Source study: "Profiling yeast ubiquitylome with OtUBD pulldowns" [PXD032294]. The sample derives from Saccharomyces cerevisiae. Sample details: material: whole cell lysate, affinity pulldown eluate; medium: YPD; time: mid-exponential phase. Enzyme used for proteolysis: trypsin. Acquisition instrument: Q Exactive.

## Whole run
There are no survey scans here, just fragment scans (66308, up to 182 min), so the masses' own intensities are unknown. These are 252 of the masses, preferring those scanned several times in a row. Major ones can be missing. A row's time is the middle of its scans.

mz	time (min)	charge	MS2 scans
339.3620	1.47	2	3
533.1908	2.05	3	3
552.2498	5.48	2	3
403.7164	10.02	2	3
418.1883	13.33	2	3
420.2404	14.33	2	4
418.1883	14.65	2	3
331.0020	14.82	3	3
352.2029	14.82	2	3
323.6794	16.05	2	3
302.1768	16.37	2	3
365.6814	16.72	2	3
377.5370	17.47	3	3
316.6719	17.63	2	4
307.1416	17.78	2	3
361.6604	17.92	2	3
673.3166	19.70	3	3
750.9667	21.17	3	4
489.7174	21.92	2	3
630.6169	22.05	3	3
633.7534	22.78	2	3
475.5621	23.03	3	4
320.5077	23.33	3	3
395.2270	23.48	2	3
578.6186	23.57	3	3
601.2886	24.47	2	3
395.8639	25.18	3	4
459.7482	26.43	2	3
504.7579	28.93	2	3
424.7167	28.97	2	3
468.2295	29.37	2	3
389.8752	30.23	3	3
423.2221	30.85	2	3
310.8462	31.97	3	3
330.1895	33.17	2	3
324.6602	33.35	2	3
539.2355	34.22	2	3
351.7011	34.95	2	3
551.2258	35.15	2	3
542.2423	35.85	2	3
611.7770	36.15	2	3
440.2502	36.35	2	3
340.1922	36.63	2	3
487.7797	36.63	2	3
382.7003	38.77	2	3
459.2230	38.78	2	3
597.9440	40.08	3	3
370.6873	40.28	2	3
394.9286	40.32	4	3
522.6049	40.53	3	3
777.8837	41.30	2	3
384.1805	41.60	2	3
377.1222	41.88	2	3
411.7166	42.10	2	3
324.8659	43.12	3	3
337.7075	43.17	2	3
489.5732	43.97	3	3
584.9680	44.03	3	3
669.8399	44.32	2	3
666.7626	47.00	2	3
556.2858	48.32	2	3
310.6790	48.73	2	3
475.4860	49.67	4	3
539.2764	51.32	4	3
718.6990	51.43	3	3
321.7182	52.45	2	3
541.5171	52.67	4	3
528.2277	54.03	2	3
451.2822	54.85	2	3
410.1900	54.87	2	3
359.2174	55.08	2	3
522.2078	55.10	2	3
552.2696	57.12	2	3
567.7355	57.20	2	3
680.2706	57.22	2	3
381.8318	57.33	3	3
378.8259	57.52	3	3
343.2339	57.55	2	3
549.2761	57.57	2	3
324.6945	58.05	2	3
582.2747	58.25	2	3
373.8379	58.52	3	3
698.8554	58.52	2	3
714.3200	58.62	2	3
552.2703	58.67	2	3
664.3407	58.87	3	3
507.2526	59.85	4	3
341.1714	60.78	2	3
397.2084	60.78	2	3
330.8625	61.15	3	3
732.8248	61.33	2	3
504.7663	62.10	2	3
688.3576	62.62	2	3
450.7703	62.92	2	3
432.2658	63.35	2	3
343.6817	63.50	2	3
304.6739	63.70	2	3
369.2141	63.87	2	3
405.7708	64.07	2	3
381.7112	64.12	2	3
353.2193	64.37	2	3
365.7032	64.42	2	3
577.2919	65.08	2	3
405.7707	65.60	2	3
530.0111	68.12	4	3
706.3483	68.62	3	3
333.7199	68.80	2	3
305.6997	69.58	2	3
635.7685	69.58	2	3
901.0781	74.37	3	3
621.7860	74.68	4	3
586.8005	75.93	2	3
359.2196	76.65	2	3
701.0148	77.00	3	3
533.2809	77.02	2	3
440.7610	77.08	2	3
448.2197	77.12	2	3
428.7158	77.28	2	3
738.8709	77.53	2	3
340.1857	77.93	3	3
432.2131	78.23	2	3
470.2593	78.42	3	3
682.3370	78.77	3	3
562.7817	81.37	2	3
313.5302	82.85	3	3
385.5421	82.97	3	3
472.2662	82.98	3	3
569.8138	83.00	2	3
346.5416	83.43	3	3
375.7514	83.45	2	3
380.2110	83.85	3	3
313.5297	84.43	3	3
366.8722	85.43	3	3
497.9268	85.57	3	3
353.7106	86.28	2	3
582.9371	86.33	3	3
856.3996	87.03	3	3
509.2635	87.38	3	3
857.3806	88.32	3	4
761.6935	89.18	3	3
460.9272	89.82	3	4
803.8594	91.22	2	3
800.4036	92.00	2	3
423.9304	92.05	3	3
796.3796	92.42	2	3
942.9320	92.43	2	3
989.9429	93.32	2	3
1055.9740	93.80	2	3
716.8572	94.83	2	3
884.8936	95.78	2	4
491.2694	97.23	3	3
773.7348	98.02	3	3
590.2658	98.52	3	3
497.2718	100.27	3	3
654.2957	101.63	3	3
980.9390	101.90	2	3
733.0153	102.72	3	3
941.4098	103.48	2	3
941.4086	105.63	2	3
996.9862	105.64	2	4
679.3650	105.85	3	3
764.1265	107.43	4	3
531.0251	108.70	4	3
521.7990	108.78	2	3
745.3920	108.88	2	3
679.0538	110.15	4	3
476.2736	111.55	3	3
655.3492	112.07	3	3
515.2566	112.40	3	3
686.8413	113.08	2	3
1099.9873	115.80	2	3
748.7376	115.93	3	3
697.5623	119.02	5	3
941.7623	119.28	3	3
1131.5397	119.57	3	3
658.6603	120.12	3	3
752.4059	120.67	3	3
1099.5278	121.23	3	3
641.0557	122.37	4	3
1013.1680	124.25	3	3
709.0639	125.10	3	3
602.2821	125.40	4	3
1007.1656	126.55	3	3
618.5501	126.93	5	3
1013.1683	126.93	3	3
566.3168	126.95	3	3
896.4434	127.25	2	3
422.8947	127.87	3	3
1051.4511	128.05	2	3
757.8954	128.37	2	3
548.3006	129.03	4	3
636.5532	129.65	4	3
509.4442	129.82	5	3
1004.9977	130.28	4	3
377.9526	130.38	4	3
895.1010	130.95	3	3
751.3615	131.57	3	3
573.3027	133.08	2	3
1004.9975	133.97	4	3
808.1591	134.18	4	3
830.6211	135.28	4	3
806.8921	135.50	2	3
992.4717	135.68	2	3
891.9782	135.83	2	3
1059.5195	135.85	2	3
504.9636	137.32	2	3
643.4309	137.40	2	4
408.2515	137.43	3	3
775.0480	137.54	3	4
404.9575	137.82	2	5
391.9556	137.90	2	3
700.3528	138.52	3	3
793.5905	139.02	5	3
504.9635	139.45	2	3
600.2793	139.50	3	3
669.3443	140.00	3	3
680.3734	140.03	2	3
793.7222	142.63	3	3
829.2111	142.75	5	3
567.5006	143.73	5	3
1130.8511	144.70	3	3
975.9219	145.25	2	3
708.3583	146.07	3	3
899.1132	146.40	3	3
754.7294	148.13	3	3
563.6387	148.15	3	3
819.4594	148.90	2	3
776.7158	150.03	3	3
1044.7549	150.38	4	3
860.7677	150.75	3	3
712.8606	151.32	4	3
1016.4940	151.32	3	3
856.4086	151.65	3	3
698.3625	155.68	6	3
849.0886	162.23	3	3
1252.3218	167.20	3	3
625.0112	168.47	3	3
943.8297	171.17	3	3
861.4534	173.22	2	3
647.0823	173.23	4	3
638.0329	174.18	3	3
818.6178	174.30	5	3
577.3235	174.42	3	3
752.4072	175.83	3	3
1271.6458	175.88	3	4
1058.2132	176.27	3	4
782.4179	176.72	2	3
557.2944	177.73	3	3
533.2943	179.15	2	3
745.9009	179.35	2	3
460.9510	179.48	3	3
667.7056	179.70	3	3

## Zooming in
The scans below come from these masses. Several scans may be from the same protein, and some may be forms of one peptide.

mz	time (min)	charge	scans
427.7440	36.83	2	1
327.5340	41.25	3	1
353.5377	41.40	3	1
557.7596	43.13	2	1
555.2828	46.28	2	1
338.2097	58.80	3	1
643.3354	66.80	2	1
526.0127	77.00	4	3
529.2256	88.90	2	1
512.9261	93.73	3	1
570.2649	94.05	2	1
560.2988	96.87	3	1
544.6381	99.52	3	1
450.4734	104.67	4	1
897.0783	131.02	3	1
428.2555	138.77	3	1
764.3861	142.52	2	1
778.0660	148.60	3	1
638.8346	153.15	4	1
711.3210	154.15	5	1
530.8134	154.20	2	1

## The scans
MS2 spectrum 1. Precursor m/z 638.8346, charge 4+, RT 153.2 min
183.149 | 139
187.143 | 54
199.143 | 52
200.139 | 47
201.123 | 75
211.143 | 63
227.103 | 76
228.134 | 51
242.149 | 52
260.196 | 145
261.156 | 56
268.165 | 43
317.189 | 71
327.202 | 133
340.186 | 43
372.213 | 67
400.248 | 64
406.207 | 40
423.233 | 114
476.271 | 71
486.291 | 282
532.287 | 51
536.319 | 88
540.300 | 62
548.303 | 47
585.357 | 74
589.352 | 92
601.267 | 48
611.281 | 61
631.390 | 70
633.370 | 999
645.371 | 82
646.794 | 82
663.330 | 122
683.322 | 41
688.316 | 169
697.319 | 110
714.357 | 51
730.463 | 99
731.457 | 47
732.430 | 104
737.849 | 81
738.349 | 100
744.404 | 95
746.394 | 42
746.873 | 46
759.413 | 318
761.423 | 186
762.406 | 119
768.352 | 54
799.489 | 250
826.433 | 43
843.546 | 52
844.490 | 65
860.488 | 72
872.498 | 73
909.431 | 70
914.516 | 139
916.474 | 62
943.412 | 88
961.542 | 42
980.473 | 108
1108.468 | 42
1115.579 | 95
Shortlist:
1. SQSHDKDFYLATVVSIQPIFTR | 90%
Protein: Phosphate system positive regulatory protein PHO81 (PHO81, P17442)
Assignments: 317.189: y5²⁺; 372.213: y6-H2O²⁺; 406.207: y3-NH3; 423.233: y3; 536.319: y4; 611.281: b10²⁺; 633.370: y5; 646.794: b11²⁺; 688.316: b12-H2O²⁺; 697.319: b12²⁺; 737.849: b13-H2O²⁺; 738.349: b13-NH3²⁺; 744.404: y6-NH3; 761.423: y6; 961.542: y8; 1108.468: b9

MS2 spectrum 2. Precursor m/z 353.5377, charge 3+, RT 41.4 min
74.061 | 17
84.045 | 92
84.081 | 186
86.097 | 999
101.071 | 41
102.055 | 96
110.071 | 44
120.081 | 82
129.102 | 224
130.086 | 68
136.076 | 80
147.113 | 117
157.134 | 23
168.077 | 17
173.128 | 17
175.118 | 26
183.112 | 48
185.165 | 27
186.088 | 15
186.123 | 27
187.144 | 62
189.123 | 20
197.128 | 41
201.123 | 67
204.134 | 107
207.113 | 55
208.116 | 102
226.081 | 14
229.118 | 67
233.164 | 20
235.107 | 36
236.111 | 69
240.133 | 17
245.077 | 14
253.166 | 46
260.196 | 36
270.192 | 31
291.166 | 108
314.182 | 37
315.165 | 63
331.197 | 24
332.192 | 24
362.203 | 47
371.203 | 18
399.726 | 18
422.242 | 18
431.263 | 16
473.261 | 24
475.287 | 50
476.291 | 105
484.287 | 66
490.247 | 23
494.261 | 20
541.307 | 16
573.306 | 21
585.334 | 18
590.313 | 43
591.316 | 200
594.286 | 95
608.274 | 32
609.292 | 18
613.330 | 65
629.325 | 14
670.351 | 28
Shortlist:
1. LFKEHLSGK | 99%
Protein: Protein SDA1 (SDA1, P53313)
Assignments: 74.061: y1²⁺; 84.045: immonium E-H2O; 84.081: immonium K-NH3; 86.097: immonium L/I; 102.055: immonium E; 110.071: immonium H; 120.081: immonium F; 129.102: y1-H2O; 130.086: y1-NH3; 147.113: y1; 186.123: b3-H2O²⁺; 204.134: y2; 233.164: a2; 291.166: y3; 399.726: y7²⁺; 473.261: y8²⁺; 541.307: y5; 670.351: y6

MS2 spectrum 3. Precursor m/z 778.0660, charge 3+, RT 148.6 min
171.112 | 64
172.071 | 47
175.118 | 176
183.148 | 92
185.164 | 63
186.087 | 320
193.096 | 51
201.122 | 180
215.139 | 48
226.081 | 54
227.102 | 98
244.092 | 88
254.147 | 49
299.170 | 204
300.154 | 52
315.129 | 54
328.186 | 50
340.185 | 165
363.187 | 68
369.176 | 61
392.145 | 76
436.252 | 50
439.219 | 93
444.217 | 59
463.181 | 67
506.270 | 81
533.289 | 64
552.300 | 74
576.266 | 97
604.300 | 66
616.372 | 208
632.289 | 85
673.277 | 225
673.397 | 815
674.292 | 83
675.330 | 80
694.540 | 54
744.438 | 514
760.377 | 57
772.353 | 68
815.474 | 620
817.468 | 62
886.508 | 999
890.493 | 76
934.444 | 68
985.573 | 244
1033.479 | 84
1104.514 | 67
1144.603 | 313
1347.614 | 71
Shortlist:
1. IADEFVSDGVANEVAAAGINTIR | 99%
Protein: Protein SDA1 (SDA1, P53313)
Assignments: 171.112: int VA; 175.118: y1; 186.087: int AN; 215.139: int TI; 226.081: int NE-H2O; 244.092: int NE; 300.154: b3; 315.129: int ANE; 392.145: int DEF; 463.181: int ADEF; 576.266: b5; 616.372: y5; 673.397: y6; 675.330: b6; 744.438: y7; 815.474: y8; 886.508: y9; 985.573: y10; 1033.479: b10; 1104.514: b11; 1347.614: b13

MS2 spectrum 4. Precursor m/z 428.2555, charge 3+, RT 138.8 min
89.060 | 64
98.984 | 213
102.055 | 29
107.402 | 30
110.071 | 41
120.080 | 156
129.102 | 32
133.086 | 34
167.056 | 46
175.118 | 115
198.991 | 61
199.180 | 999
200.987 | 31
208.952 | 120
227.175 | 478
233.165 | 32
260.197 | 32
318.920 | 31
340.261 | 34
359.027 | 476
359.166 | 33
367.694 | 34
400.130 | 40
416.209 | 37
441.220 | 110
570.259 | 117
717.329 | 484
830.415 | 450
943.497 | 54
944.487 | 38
Shortlist:
1. LLLIIFEHER | 99%
Protein: Phosphate system positive regulatory protein PHO81 (PHO81, P17442)
Assignments: 102.055: immonium E; 110.071: immonium H; 120.080: immonium F; 175.118: y1; 199.180: a2; 227.175: b2; 340.261: b3; 359.166: y5²⁺; 441.220: y3; 570.259: y4; 717.329: y5; 830.415: y6; 943.497: y7

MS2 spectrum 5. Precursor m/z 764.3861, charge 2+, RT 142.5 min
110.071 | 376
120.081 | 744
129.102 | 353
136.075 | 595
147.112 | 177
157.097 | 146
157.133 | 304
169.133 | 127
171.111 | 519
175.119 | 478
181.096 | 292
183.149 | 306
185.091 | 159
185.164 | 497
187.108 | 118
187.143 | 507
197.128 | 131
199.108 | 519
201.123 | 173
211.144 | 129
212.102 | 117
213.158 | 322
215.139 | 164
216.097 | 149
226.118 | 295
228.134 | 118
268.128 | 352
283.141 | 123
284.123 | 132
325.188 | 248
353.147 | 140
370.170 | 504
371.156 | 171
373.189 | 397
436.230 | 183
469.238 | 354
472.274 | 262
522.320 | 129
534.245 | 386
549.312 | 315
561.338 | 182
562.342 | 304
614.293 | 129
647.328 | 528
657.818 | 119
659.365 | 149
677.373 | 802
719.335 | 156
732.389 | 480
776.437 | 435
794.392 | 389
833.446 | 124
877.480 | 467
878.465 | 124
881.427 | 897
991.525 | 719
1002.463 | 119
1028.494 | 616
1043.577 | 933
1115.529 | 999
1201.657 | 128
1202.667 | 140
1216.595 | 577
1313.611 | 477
Shortlist:
1. LTPTSFSFLNNMR | 99%
Protein: Steryl acetyl hydrolase 1 (SAY1, P53324)
Assignments: 120.081: immonium F; 175.119: y1; 187.143: a2; 197.128: b2-H2O; 215.139: b2; 534.245: y4; 647.328: b6; 794.392: y6; 881.427: b8; 1028.494: y8; 1115.529: y9; 1216.595: y10; 1313.611: y11
Likely interfering peptide: AIMGLPLTPYPVEK (2+), giving 147.112: y1; 373.189: b4; 472.274: y4; 732.389: y6; 1043.577: y9

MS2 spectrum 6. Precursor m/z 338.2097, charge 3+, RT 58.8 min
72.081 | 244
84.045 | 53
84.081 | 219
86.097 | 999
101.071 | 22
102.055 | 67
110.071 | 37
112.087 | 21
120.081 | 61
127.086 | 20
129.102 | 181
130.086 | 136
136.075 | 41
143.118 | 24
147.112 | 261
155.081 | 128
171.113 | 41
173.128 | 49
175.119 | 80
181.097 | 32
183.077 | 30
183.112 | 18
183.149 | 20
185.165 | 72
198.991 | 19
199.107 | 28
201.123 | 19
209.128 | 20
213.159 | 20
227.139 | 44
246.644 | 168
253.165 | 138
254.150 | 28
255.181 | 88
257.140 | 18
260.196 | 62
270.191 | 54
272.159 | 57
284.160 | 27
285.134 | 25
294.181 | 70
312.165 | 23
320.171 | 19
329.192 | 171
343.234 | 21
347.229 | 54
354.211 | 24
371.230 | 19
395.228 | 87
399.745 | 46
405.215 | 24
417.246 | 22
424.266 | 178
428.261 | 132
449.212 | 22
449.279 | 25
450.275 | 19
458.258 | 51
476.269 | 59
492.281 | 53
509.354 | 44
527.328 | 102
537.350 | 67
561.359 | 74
Shortlist:
1. LRPGLESIK | 99%
Protein: Phosphate system positive regulatory protein PHO81 (PHO81, P17442)
Assignments: 84.045: immonium E-H2O; 84.081: immonium K-NH3; 86.097: immonium L/I; 102.055: immonium E; 112.087: immonium R-NH3; 127.086: b2-NH3²⁺; 129.102: y1-H2O; 130.086: y1-NH3; 143.118: int GL-CO; 147.112: y1; 155.081: int PG; 171.113: int GL; 173.128: int SI-CO; 175.119: b3-H2O²⁺; 183.112: int SI-H2O; 201.123: int SI; 253.165: b2-NH3; 260.196: y2; 270.191: b2; 347.229: y3; 424.266: b4; 458.258: y4-H2O; 476.269: y4; 509.354: a5; 537.350: b5

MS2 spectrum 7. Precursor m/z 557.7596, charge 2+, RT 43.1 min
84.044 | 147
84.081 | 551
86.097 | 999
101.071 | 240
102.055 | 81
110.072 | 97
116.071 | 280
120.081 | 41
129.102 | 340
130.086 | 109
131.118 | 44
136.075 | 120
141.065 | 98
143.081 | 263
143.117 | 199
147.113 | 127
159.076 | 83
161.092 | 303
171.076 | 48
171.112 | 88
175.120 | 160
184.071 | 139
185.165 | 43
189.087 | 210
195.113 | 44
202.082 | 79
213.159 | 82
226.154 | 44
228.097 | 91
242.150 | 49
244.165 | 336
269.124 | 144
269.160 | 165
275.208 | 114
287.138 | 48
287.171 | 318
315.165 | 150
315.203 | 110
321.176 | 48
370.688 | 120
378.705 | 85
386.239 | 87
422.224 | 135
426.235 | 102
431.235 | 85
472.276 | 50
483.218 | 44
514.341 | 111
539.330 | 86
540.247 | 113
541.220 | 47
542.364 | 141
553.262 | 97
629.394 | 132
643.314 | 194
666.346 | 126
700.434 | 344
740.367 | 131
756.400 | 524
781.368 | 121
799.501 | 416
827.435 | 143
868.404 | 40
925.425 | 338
Shortlist:
1. STGSDLMTSSK at M+1 | 99%
Protein: Phosphate system positive regulatory protein PHO81 (PHO81, P17442)
Assignments: 84.081: immonium K-NH3; 86.097: immonium L/I; 129.102: y1-H2O; 130.086: y1-NH3; 147.113: y1; 161.092: a2; 171.076: b2-H2O; 189.087: b2; 228.097: b3-H2O; 321.176: y3; 422.224: y4; 553.262: y5; 666.346: y6; 781.368: y7; 868.404: y8; 925.425: y9

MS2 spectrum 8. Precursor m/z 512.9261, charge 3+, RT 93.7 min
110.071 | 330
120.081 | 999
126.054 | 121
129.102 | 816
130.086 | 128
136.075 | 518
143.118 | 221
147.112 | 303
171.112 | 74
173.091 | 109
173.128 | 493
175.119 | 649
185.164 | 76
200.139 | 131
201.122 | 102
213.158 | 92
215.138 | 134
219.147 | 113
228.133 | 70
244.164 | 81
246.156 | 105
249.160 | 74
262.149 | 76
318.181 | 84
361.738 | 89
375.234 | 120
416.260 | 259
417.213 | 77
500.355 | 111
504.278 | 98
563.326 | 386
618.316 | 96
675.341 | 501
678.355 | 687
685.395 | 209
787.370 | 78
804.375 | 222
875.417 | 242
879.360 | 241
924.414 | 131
Shortlist:
1. TVQSFVAEGNELSR | 99%
Protein: ATP-dependent permease MDL2, mitochondrial (MDL2, P33311)
Assignments: 120.081: immonium F; 173.128: a2; 175.119: y1; 201.122: b2; 262.149: y2; 318.181: int FVA; 375.234: y3; 504.278: y4; 618.316: y5; 675.341: y6; 804.375: y7; 875.417: y8

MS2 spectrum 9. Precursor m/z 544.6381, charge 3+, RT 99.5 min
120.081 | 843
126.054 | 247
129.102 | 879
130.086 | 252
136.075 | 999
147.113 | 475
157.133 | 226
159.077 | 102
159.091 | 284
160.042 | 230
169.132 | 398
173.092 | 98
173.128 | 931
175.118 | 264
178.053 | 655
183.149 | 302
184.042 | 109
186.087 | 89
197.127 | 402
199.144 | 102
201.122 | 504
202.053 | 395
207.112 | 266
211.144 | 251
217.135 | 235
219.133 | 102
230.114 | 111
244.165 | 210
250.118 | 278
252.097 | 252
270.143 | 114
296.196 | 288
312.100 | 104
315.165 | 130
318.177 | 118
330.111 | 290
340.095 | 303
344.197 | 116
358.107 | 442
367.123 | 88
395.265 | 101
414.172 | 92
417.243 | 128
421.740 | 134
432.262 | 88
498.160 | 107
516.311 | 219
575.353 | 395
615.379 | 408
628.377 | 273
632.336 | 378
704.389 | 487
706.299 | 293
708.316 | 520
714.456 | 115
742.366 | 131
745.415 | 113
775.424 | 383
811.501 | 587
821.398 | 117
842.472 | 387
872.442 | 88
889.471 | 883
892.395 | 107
Shortlist:
1. VKDSDYIPVVVVGNK | 99%
Protein: Ras-like protein 1 (RAS1, P01119)
Assignments: 129.102: y1-H2O; 130.086: y1-NH3; 136.075: immonium Y; 147.113: y1; 211.144: b2-NH3; 296.196: int PVV; 318.177: y3; 395.265: int PVVV; 417.243: y4; 516.311: y5; 615.379: y6; 708.316: b6; 811.501: y8; 821.398: b7

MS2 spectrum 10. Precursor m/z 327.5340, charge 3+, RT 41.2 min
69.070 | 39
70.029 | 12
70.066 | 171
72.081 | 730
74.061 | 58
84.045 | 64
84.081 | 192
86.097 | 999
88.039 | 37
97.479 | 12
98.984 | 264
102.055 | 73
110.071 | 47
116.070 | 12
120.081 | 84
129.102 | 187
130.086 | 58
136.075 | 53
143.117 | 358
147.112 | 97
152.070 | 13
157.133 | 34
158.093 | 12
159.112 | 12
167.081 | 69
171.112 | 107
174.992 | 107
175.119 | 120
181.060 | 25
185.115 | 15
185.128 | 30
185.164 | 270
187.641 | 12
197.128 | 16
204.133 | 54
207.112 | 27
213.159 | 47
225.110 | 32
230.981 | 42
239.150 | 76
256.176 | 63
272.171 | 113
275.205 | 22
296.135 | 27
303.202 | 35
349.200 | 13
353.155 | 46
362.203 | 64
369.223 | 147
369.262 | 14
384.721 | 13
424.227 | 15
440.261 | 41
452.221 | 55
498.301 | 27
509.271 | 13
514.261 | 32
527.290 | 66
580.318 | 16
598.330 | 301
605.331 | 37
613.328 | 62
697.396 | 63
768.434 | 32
Shortlist:
1. VLAGISAPPR | 75%
Assignments: 70.066: immonium P; 72.081: immonium V; 86.097: immonium L/I; 143.117: int GI-CO; 157.133: int LA-CO; 158.093: y1-NH3; 171.112: int GI; 175.119: y1; 185.115: y3²⁺; 185.128: int LA; 185.164: a2; 213.159: b2; 272.171: y2; 349.200: y7²⁺; 369.223: y3; 384.721: y8²⁺; 440.261: y4; 527.290: y5; 697.396: y7; 768.434: y8

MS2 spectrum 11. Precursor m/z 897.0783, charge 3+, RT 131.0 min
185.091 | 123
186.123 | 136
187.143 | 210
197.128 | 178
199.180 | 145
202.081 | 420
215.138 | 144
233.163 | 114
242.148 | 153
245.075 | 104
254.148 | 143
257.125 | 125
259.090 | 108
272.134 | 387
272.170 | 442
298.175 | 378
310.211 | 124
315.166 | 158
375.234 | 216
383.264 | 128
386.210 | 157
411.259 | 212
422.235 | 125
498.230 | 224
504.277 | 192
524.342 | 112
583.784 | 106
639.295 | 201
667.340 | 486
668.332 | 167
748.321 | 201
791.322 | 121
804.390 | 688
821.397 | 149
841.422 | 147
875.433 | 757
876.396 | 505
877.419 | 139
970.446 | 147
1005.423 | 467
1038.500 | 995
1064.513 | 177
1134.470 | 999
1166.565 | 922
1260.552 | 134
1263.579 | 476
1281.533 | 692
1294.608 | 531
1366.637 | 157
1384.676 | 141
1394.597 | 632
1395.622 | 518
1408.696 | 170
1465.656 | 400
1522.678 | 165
Shortlist:
1. RDPESYQEEFLQQYAHYESLR at M+1 | 90%
2. RDPESYQEEFLQ[Deamidated]QYAHYESLR | 5%
Protein: Protein SDA1 (SDA1, P53313)
Assignments (first sequence): 242.148: int LQ; 257.125: int QQ; 259.090: int EE; 272.134: b2; 375.234: y3; 498.230: b4; 504.277: y4; 583.784: y9²⁺; 639.295: y10-NH3²⁺; 667.340: y5; 748.321: b6; 804.390: y6; 875.433: y7; 1005.423: b8; 1038.500: y8; 1134.470: b9; 1166.565: y9; 1281.533: b10; 1294.608: y10; 1522.678: b12

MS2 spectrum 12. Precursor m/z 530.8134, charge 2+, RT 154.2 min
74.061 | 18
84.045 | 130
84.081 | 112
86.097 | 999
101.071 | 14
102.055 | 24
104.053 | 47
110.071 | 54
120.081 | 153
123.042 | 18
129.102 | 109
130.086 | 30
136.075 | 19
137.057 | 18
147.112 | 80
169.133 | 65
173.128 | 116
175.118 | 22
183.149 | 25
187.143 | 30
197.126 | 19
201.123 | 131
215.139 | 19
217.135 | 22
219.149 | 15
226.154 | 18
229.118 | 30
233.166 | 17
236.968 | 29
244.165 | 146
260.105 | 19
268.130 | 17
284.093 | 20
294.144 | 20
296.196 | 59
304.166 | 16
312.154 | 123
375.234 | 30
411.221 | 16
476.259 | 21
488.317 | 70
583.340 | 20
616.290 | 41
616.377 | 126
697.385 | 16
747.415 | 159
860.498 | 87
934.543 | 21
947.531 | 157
Shortlist:
1. ISLMQLLSR | 99%
Protein: Protein SDA1 (SDA1, P53313)
Assignments: 84.045: immonium Q-NH3; 86.097: immonium L/I; 101.071: immonium Q; 104.053: immonium M; 173.128: a2; 175.118: y1; 201.123: b2; 260.105: int MQ; 296.196: b3-H2O; 375.234: y3; 488.317: y4; 616.377: y5; 747.415: y6; 860.498: y7; 947.531: y8

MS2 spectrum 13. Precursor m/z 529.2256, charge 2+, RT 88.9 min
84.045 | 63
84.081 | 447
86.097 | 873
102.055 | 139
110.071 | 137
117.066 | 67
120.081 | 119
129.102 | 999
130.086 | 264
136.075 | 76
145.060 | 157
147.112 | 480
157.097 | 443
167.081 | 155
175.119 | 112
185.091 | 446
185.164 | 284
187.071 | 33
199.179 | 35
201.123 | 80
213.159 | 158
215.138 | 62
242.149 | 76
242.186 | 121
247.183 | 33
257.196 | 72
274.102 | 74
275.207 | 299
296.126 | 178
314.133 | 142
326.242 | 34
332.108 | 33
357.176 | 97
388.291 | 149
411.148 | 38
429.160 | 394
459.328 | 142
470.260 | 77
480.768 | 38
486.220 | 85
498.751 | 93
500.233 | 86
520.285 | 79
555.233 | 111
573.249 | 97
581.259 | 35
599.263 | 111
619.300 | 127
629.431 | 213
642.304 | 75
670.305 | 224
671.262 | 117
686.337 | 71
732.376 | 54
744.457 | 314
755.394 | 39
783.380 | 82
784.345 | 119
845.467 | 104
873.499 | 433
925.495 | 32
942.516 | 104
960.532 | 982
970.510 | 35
Shortlist:
1. SGEINNFC[Methylthio]K | 98%
Protein: Phosphate system positive regulatory protein PHO81 (PHO81, P17442)
Assignments: 84.045: immonium E-H2O; 84.081: immonium K-NH3; 86.097: immonium L/I; 102.055: immonium E; 117.066: a2; 120.081: immonium F; 129.102: y1-H2O; 130.086: y1-NH3; 145.060: b2; 147.112: y1; 274.102: b3; 671.262: y5; 784.345: y6

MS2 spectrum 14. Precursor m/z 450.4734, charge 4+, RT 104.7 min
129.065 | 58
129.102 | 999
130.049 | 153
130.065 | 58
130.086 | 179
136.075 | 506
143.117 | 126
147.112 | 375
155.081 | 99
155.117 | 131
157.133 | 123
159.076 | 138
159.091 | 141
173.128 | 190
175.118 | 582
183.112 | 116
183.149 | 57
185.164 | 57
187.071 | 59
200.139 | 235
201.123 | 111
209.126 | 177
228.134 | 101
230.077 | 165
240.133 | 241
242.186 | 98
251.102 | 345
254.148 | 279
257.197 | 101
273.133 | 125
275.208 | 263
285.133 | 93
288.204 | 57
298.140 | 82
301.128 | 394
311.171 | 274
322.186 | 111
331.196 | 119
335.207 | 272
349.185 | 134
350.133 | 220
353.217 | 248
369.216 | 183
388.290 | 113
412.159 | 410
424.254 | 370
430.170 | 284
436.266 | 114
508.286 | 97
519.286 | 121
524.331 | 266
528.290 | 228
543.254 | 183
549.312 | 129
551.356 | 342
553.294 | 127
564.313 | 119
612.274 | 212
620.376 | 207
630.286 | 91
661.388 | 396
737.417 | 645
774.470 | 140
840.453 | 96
Shortlist:
1. EKLAEC[Methylthio]DNIGEYIKK | 90%
Protein: Dihydroxy-acid dehydratase, mitochondrial (ILV3, P39522)
Assignments: 129.102: y1-H2O; 130.086: y1-NH3; 136.075: immonium Y; 147.112: y1; 240.133: b2-H2O; 257.197: y2-H2O; 275.208: y2; 322.186: y8³⁺; 350.133: int GEY; 353.217: b3-H2O; 369.216: y6²⁺; 388.290: y3; 424.254: b4-H2O; 551.356: y4; 553.294: b5-H2O; 737.417: y6

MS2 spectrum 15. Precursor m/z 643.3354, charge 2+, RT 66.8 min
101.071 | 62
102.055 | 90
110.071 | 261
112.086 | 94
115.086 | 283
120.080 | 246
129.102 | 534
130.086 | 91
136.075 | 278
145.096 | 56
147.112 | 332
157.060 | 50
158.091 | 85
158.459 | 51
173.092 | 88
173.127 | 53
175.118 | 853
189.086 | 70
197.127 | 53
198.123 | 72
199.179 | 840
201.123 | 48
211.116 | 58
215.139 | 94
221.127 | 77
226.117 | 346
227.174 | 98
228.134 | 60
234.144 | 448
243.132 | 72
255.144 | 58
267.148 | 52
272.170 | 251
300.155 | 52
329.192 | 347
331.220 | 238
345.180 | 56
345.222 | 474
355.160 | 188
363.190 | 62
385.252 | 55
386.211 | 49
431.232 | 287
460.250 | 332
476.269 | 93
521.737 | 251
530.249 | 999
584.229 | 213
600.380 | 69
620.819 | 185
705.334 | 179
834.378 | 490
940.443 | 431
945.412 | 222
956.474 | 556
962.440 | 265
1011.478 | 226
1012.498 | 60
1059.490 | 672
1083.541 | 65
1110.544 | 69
Shortlist:
1. LIPQENDLESK | 99%
Protein: Structural maintenance of chromosomes protein 3 (SMC3, P47037)
Assignments: 101.071: immonium Q; 102.055: immonium E; 129.102: y1-H2O; 130.086: y1-NH3; 147.112: y1; 199.179: a2; 227.174: b2; 234.144: y2; 355.160: int PQE; 363.190: y3; 476.269: y4; 521.737: y9-NH3²⁺; 530.249: y9²⁺; 584.229: int PQEND; 705.334: y6; 834.378: y7; 945.412: y8-NH3; 962.440: y8; 1059.490: y9

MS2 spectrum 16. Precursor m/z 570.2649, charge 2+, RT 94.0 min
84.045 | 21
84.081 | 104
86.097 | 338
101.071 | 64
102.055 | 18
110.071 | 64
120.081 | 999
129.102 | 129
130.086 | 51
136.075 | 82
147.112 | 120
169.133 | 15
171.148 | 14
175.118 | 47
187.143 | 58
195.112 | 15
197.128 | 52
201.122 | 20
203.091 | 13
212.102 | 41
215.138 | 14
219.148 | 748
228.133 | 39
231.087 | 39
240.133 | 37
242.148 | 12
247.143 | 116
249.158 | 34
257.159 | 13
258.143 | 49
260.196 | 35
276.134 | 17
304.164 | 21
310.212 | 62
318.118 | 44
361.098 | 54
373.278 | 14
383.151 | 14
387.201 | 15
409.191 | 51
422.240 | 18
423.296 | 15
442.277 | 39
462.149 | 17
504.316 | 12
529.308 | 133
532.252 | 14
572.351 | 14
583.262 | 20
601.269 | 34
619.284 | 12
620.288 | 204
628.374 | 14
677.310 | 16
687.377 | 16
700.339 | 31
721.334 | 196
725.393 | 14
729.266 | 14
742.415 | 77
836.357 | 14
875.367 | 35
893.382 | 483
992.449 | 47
Shortlist:
1. FVGDTPNC[Methylthio]LK | 99%
Protein: Phosphate system positive regulatory protein PHO81 (PHO81, P17442)
Assignments: 84.081: immonium K-NH3; 86.097: immonium L/I; 120.081: immonium F; 129.102: y1-H2O; 130.086: y1-NH3; 147.112: y1; 212.102: int PN; 219.148: a2; 247.143: b2; 260.196: y2; 304.164: b3; 361.098: int PNC[Methylthio]; 409.191: y3; 462.149: int TPNC[Methylthio]; 620.288: y5; 721.334: y6; 836.357: y7; 875.367: y8-H2O; 893.382: y8; 992.449: y9

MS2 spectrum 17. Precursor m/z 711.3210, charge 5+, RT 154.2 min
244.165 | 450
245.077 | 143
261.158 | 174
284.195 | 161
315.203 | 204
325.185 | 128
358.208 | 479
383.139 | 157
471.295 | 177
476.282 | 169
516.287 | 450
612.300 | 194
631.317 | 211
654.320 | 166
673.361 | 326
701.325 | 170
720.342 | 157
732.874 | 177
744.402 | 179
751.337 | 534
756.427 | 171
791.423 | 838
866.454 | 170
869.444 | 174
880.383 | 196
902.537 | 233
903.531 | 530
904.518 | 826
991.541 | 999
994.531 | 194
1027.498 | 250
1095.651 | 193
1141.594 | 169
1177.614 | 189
Shortlist:
1. EDFKKPQVGVGSC[Methylthio]WWSGNPC[Methylthio]NM[Oxidation]HLLDLNNR | 90%
Protein: Dihydroxy-acid dehydratase, mitochondrial (ILV3, P39522)
Assignments: 245.077: b2; 325.185: int PQV; 516.287: y4; 631.317: y5; 744.402: y6; 751.337: y12²⁺; 880.383: y15²⁺; 994.531: y8; 1141.594: y9

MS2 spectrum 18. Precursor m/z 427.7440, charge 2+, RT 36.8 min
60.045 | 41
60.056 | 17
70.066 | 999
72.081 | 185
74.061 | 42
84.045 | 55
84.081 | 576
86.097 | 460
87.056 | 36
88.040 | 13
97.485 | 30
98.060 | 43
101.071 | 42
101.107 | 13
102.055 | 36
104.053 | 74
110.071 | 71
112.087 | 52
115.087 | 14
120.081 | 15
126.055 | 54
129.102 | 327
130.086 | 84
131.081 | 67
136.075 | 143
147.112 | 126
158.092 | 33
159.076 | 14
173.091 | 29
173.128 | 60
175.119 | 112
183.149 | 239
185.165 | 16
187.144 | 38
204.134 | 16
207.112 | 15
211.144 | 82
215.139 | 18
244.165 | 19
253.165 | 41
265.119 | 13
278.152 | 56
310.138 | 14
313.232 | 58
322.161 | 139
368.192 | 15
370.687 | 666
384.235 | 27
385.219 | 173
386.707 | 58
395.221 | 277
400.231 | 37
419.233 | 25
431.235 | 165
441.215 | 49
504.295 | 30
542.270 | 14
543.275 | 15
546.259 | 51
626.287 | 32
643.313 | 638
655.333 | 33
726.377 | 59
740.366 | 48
Shortlist:
1. KATIYMK | 95%
Protein: N-terminal acetyltransferase A complex subunit NAT1 (NAT1, P12945)
Assignments: 74.061: immonium T; 84.081: immonium K-NH3; 86.097: immonium L/I; 101.107: a1; 104.053: immonium M; 129.102: y1-H2O; 130.086: y1-NH3; 136.075: immonium Y; 147.112: y1; 278.152: y2; 419.233: parent-NH3²⁺; 441.215: y3; 726.377: y6

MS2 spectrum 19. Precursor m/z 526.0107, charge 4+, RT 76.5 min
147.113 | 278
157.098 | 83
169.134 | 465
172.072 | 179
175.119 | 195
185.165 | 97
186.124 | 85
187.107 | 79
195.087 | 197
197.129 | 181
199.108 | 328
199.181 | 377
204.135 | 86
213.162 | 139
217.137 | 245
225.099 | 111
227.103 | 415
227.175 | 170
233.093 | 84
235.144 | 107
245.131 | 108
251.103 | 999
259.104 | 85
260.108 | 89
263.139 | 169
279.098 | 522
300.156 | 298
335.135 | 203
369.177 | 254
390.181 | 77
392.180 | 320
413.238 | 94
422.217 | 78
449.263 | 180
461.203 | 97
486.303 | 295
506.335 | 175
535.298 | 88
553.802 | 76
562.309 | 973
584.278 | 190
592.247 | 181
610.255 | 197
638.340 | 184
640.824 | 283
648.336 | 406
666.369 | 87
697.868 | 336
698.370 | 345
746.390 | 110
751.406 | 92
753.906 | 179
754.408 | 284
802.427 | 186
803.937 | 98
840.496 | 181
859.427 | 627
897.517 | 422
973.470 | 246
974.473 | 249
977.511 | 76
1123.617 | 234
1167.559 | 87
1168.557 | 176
Shortlist: no confident match

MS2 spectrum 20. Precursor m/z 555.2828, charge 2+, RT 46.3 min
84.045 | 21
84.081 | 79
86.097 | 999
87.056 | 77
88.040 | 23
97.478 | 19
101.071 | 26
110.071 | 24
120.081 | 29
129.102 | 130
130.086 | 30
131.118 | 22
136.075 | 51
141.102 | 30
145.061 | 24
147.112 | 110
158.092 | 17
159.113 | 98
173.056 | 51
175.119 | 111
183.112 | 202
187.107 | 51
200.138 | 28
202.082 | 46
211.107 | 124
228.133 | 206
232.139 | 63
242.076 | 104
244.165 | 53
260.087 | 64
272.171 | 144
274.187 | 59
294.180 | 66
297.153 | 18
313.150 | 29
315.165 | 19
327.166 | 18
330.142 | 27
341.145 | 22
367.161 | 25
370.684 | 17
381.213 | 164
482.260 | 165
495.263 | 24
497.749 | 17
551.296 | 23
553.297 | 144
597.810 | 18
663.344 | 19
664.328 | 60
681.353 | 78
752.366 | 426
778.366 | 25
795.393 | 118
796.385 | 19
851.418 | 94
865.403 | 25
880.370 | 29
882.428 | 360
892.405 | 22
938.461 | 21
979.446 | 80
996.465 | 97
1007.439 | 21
Shortlist:
1. LNSNQATSFK | 99%
Protein: Phosphate system positive regulatory protein PHO81 (PHO81, P17442)
Assignments: 84.045: immonium Q-NH3; 84.081: immonium K-NH3; 86.097: immonium L/I; 87.056: immonium N; 101.071: immonium Q; 120.081: immonium F; 129.102: y1-H2O; 130.086: y1-NH3; 147.112: y1; 200.138: a2; 202.082: int NS; 211.107: b2-NH3; 228.133: b2; 294.180: y2; 297.153: b3-H2O; 315.165: b3; 330.142: int SNQ; 381.213: y3; 482.260: y4; 553.297: y5; 663.344: y6-H2O; 664.328: y6-NH3; 681.353: y6; 778.366: y7-NH3; 795.393: y7; 865.403: y8-NH3; 882.428: y8; 979.446: y9-NH3; 996.465: y9

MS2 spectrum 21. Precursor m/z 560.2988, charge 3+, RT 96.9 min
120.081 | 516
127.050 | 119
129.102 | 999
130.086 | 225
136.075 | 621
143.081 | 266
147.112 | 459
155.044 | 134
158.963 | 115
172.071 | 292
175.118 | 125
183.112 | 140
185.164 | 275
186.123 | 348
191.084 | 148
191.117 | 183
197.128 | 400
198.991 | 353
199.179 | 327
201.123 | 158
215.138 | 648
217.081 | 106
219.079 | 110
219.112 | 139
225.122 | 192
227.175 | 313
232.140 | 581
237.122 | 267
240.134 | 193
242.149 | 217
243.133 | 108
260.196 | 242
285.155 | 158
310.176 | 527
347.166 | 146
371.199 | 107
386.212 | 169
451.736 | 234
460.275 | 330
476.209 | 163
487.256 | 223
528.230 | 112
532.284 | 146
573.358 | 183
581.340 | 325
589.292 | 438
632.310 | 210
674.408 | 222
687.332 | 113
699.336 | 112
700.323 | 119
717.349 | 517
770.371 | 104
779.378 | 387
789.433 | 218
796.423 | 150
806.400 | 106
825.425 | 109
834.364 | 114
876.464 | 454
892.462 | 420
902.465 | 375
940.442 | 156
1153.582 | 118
Shortlist:
1. GNLQIEDLNTPISHK | 90%
Protein: Restriction of telomere capping protein 5 (RTC5, Q12108)
Assignments: 129.102: y1-H2O; 130.086: y1-NH3; 147.112: y1; 155.044: b2-NH3; 172.071: b2; 285.155: b3; 371.199: y3; 581.340: y5; 770.371: b7; 796.423: y7; 1153.582: y10

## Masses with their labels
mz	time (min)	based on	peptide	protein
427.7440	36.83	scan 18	KATIYMK	NAT1
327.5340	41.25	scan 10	VLAGISAPPR (uncertain)	-
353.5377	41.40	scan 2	LFKEHLSGK	SDA1
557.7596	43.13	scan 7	STGSDLMTSSK at M+1	PHO81
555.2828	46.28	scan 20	LNSNQATSFK	PHO81
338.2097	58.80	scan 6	LRPGLESIK	PHO81
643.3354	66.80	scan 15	LIPQENDLESK	SMC3
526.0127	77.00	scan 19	unlabelled	-
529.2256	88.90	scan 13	SGEINNFC[Methylthio]K	PHO81
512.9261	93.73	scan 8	TVQSFVAEGNELSR	MDL2
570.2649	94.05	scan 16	FVGDTPNC[Methylthio]LK	PHO81
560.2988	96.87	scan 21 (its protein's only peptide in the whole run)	GNLQIEDLNTPISHK	RTC5 (rests on one peptide)
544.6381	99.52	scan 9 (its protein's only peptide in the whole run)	VKDSDYIPVVVVGNK	RAS1 (rests on one peptide)
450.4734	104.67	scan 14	EKLAEC[Methylthio]DNIGEYIKK	ILV3
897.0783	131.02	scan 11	RDPESYQEEFLQQYAHYESLR at M+1	SDA1
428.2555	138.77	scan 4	LLLIIFEHER	PHO81
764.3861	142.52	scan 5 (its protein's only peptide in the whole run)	LTPTSFSFLNNMR	SAY1 (rests on one peptide)
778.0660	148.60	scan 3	IADEFVSDGVANEVAAAGINTIR	SDA1
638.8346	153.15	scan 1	SQSHDKDFYLATVVSIQPIFTR	PHO81
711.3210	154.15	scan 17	EDFKKPQVGVGSC[Methylthio]WWSGNPC[Methylthio]NM[Oxidation]HLLDLNNR	ILV3
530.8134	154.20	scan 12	ISLMQLLSR	SDA1

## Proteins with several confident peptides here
- Scans 1, 4, 6, 7, 13, 16 and 20: 7 peptides of Phosphate system positive regulatory protein PHO81 (PHO81, P17442). These scans cover residues 112-121, 159-180, 718-726, 762-770, 880-890, 1018-1027 and 1078-1087 of its 1178 residues.
- Scans 2, 3, 11 and 12: 4 peptides of Protein SDA1 (SDA1, P53313). These scans cover residues 23-43, 346-354, 365-373 and 427-449 of its 767 residues.
- Scans 14 and 17: 2 peptides of Dihydroxy-acid dehydratase, mitochondrial (ILV3, P39522). These scans cover residues 51-80 and 253-267 of its 585 residues.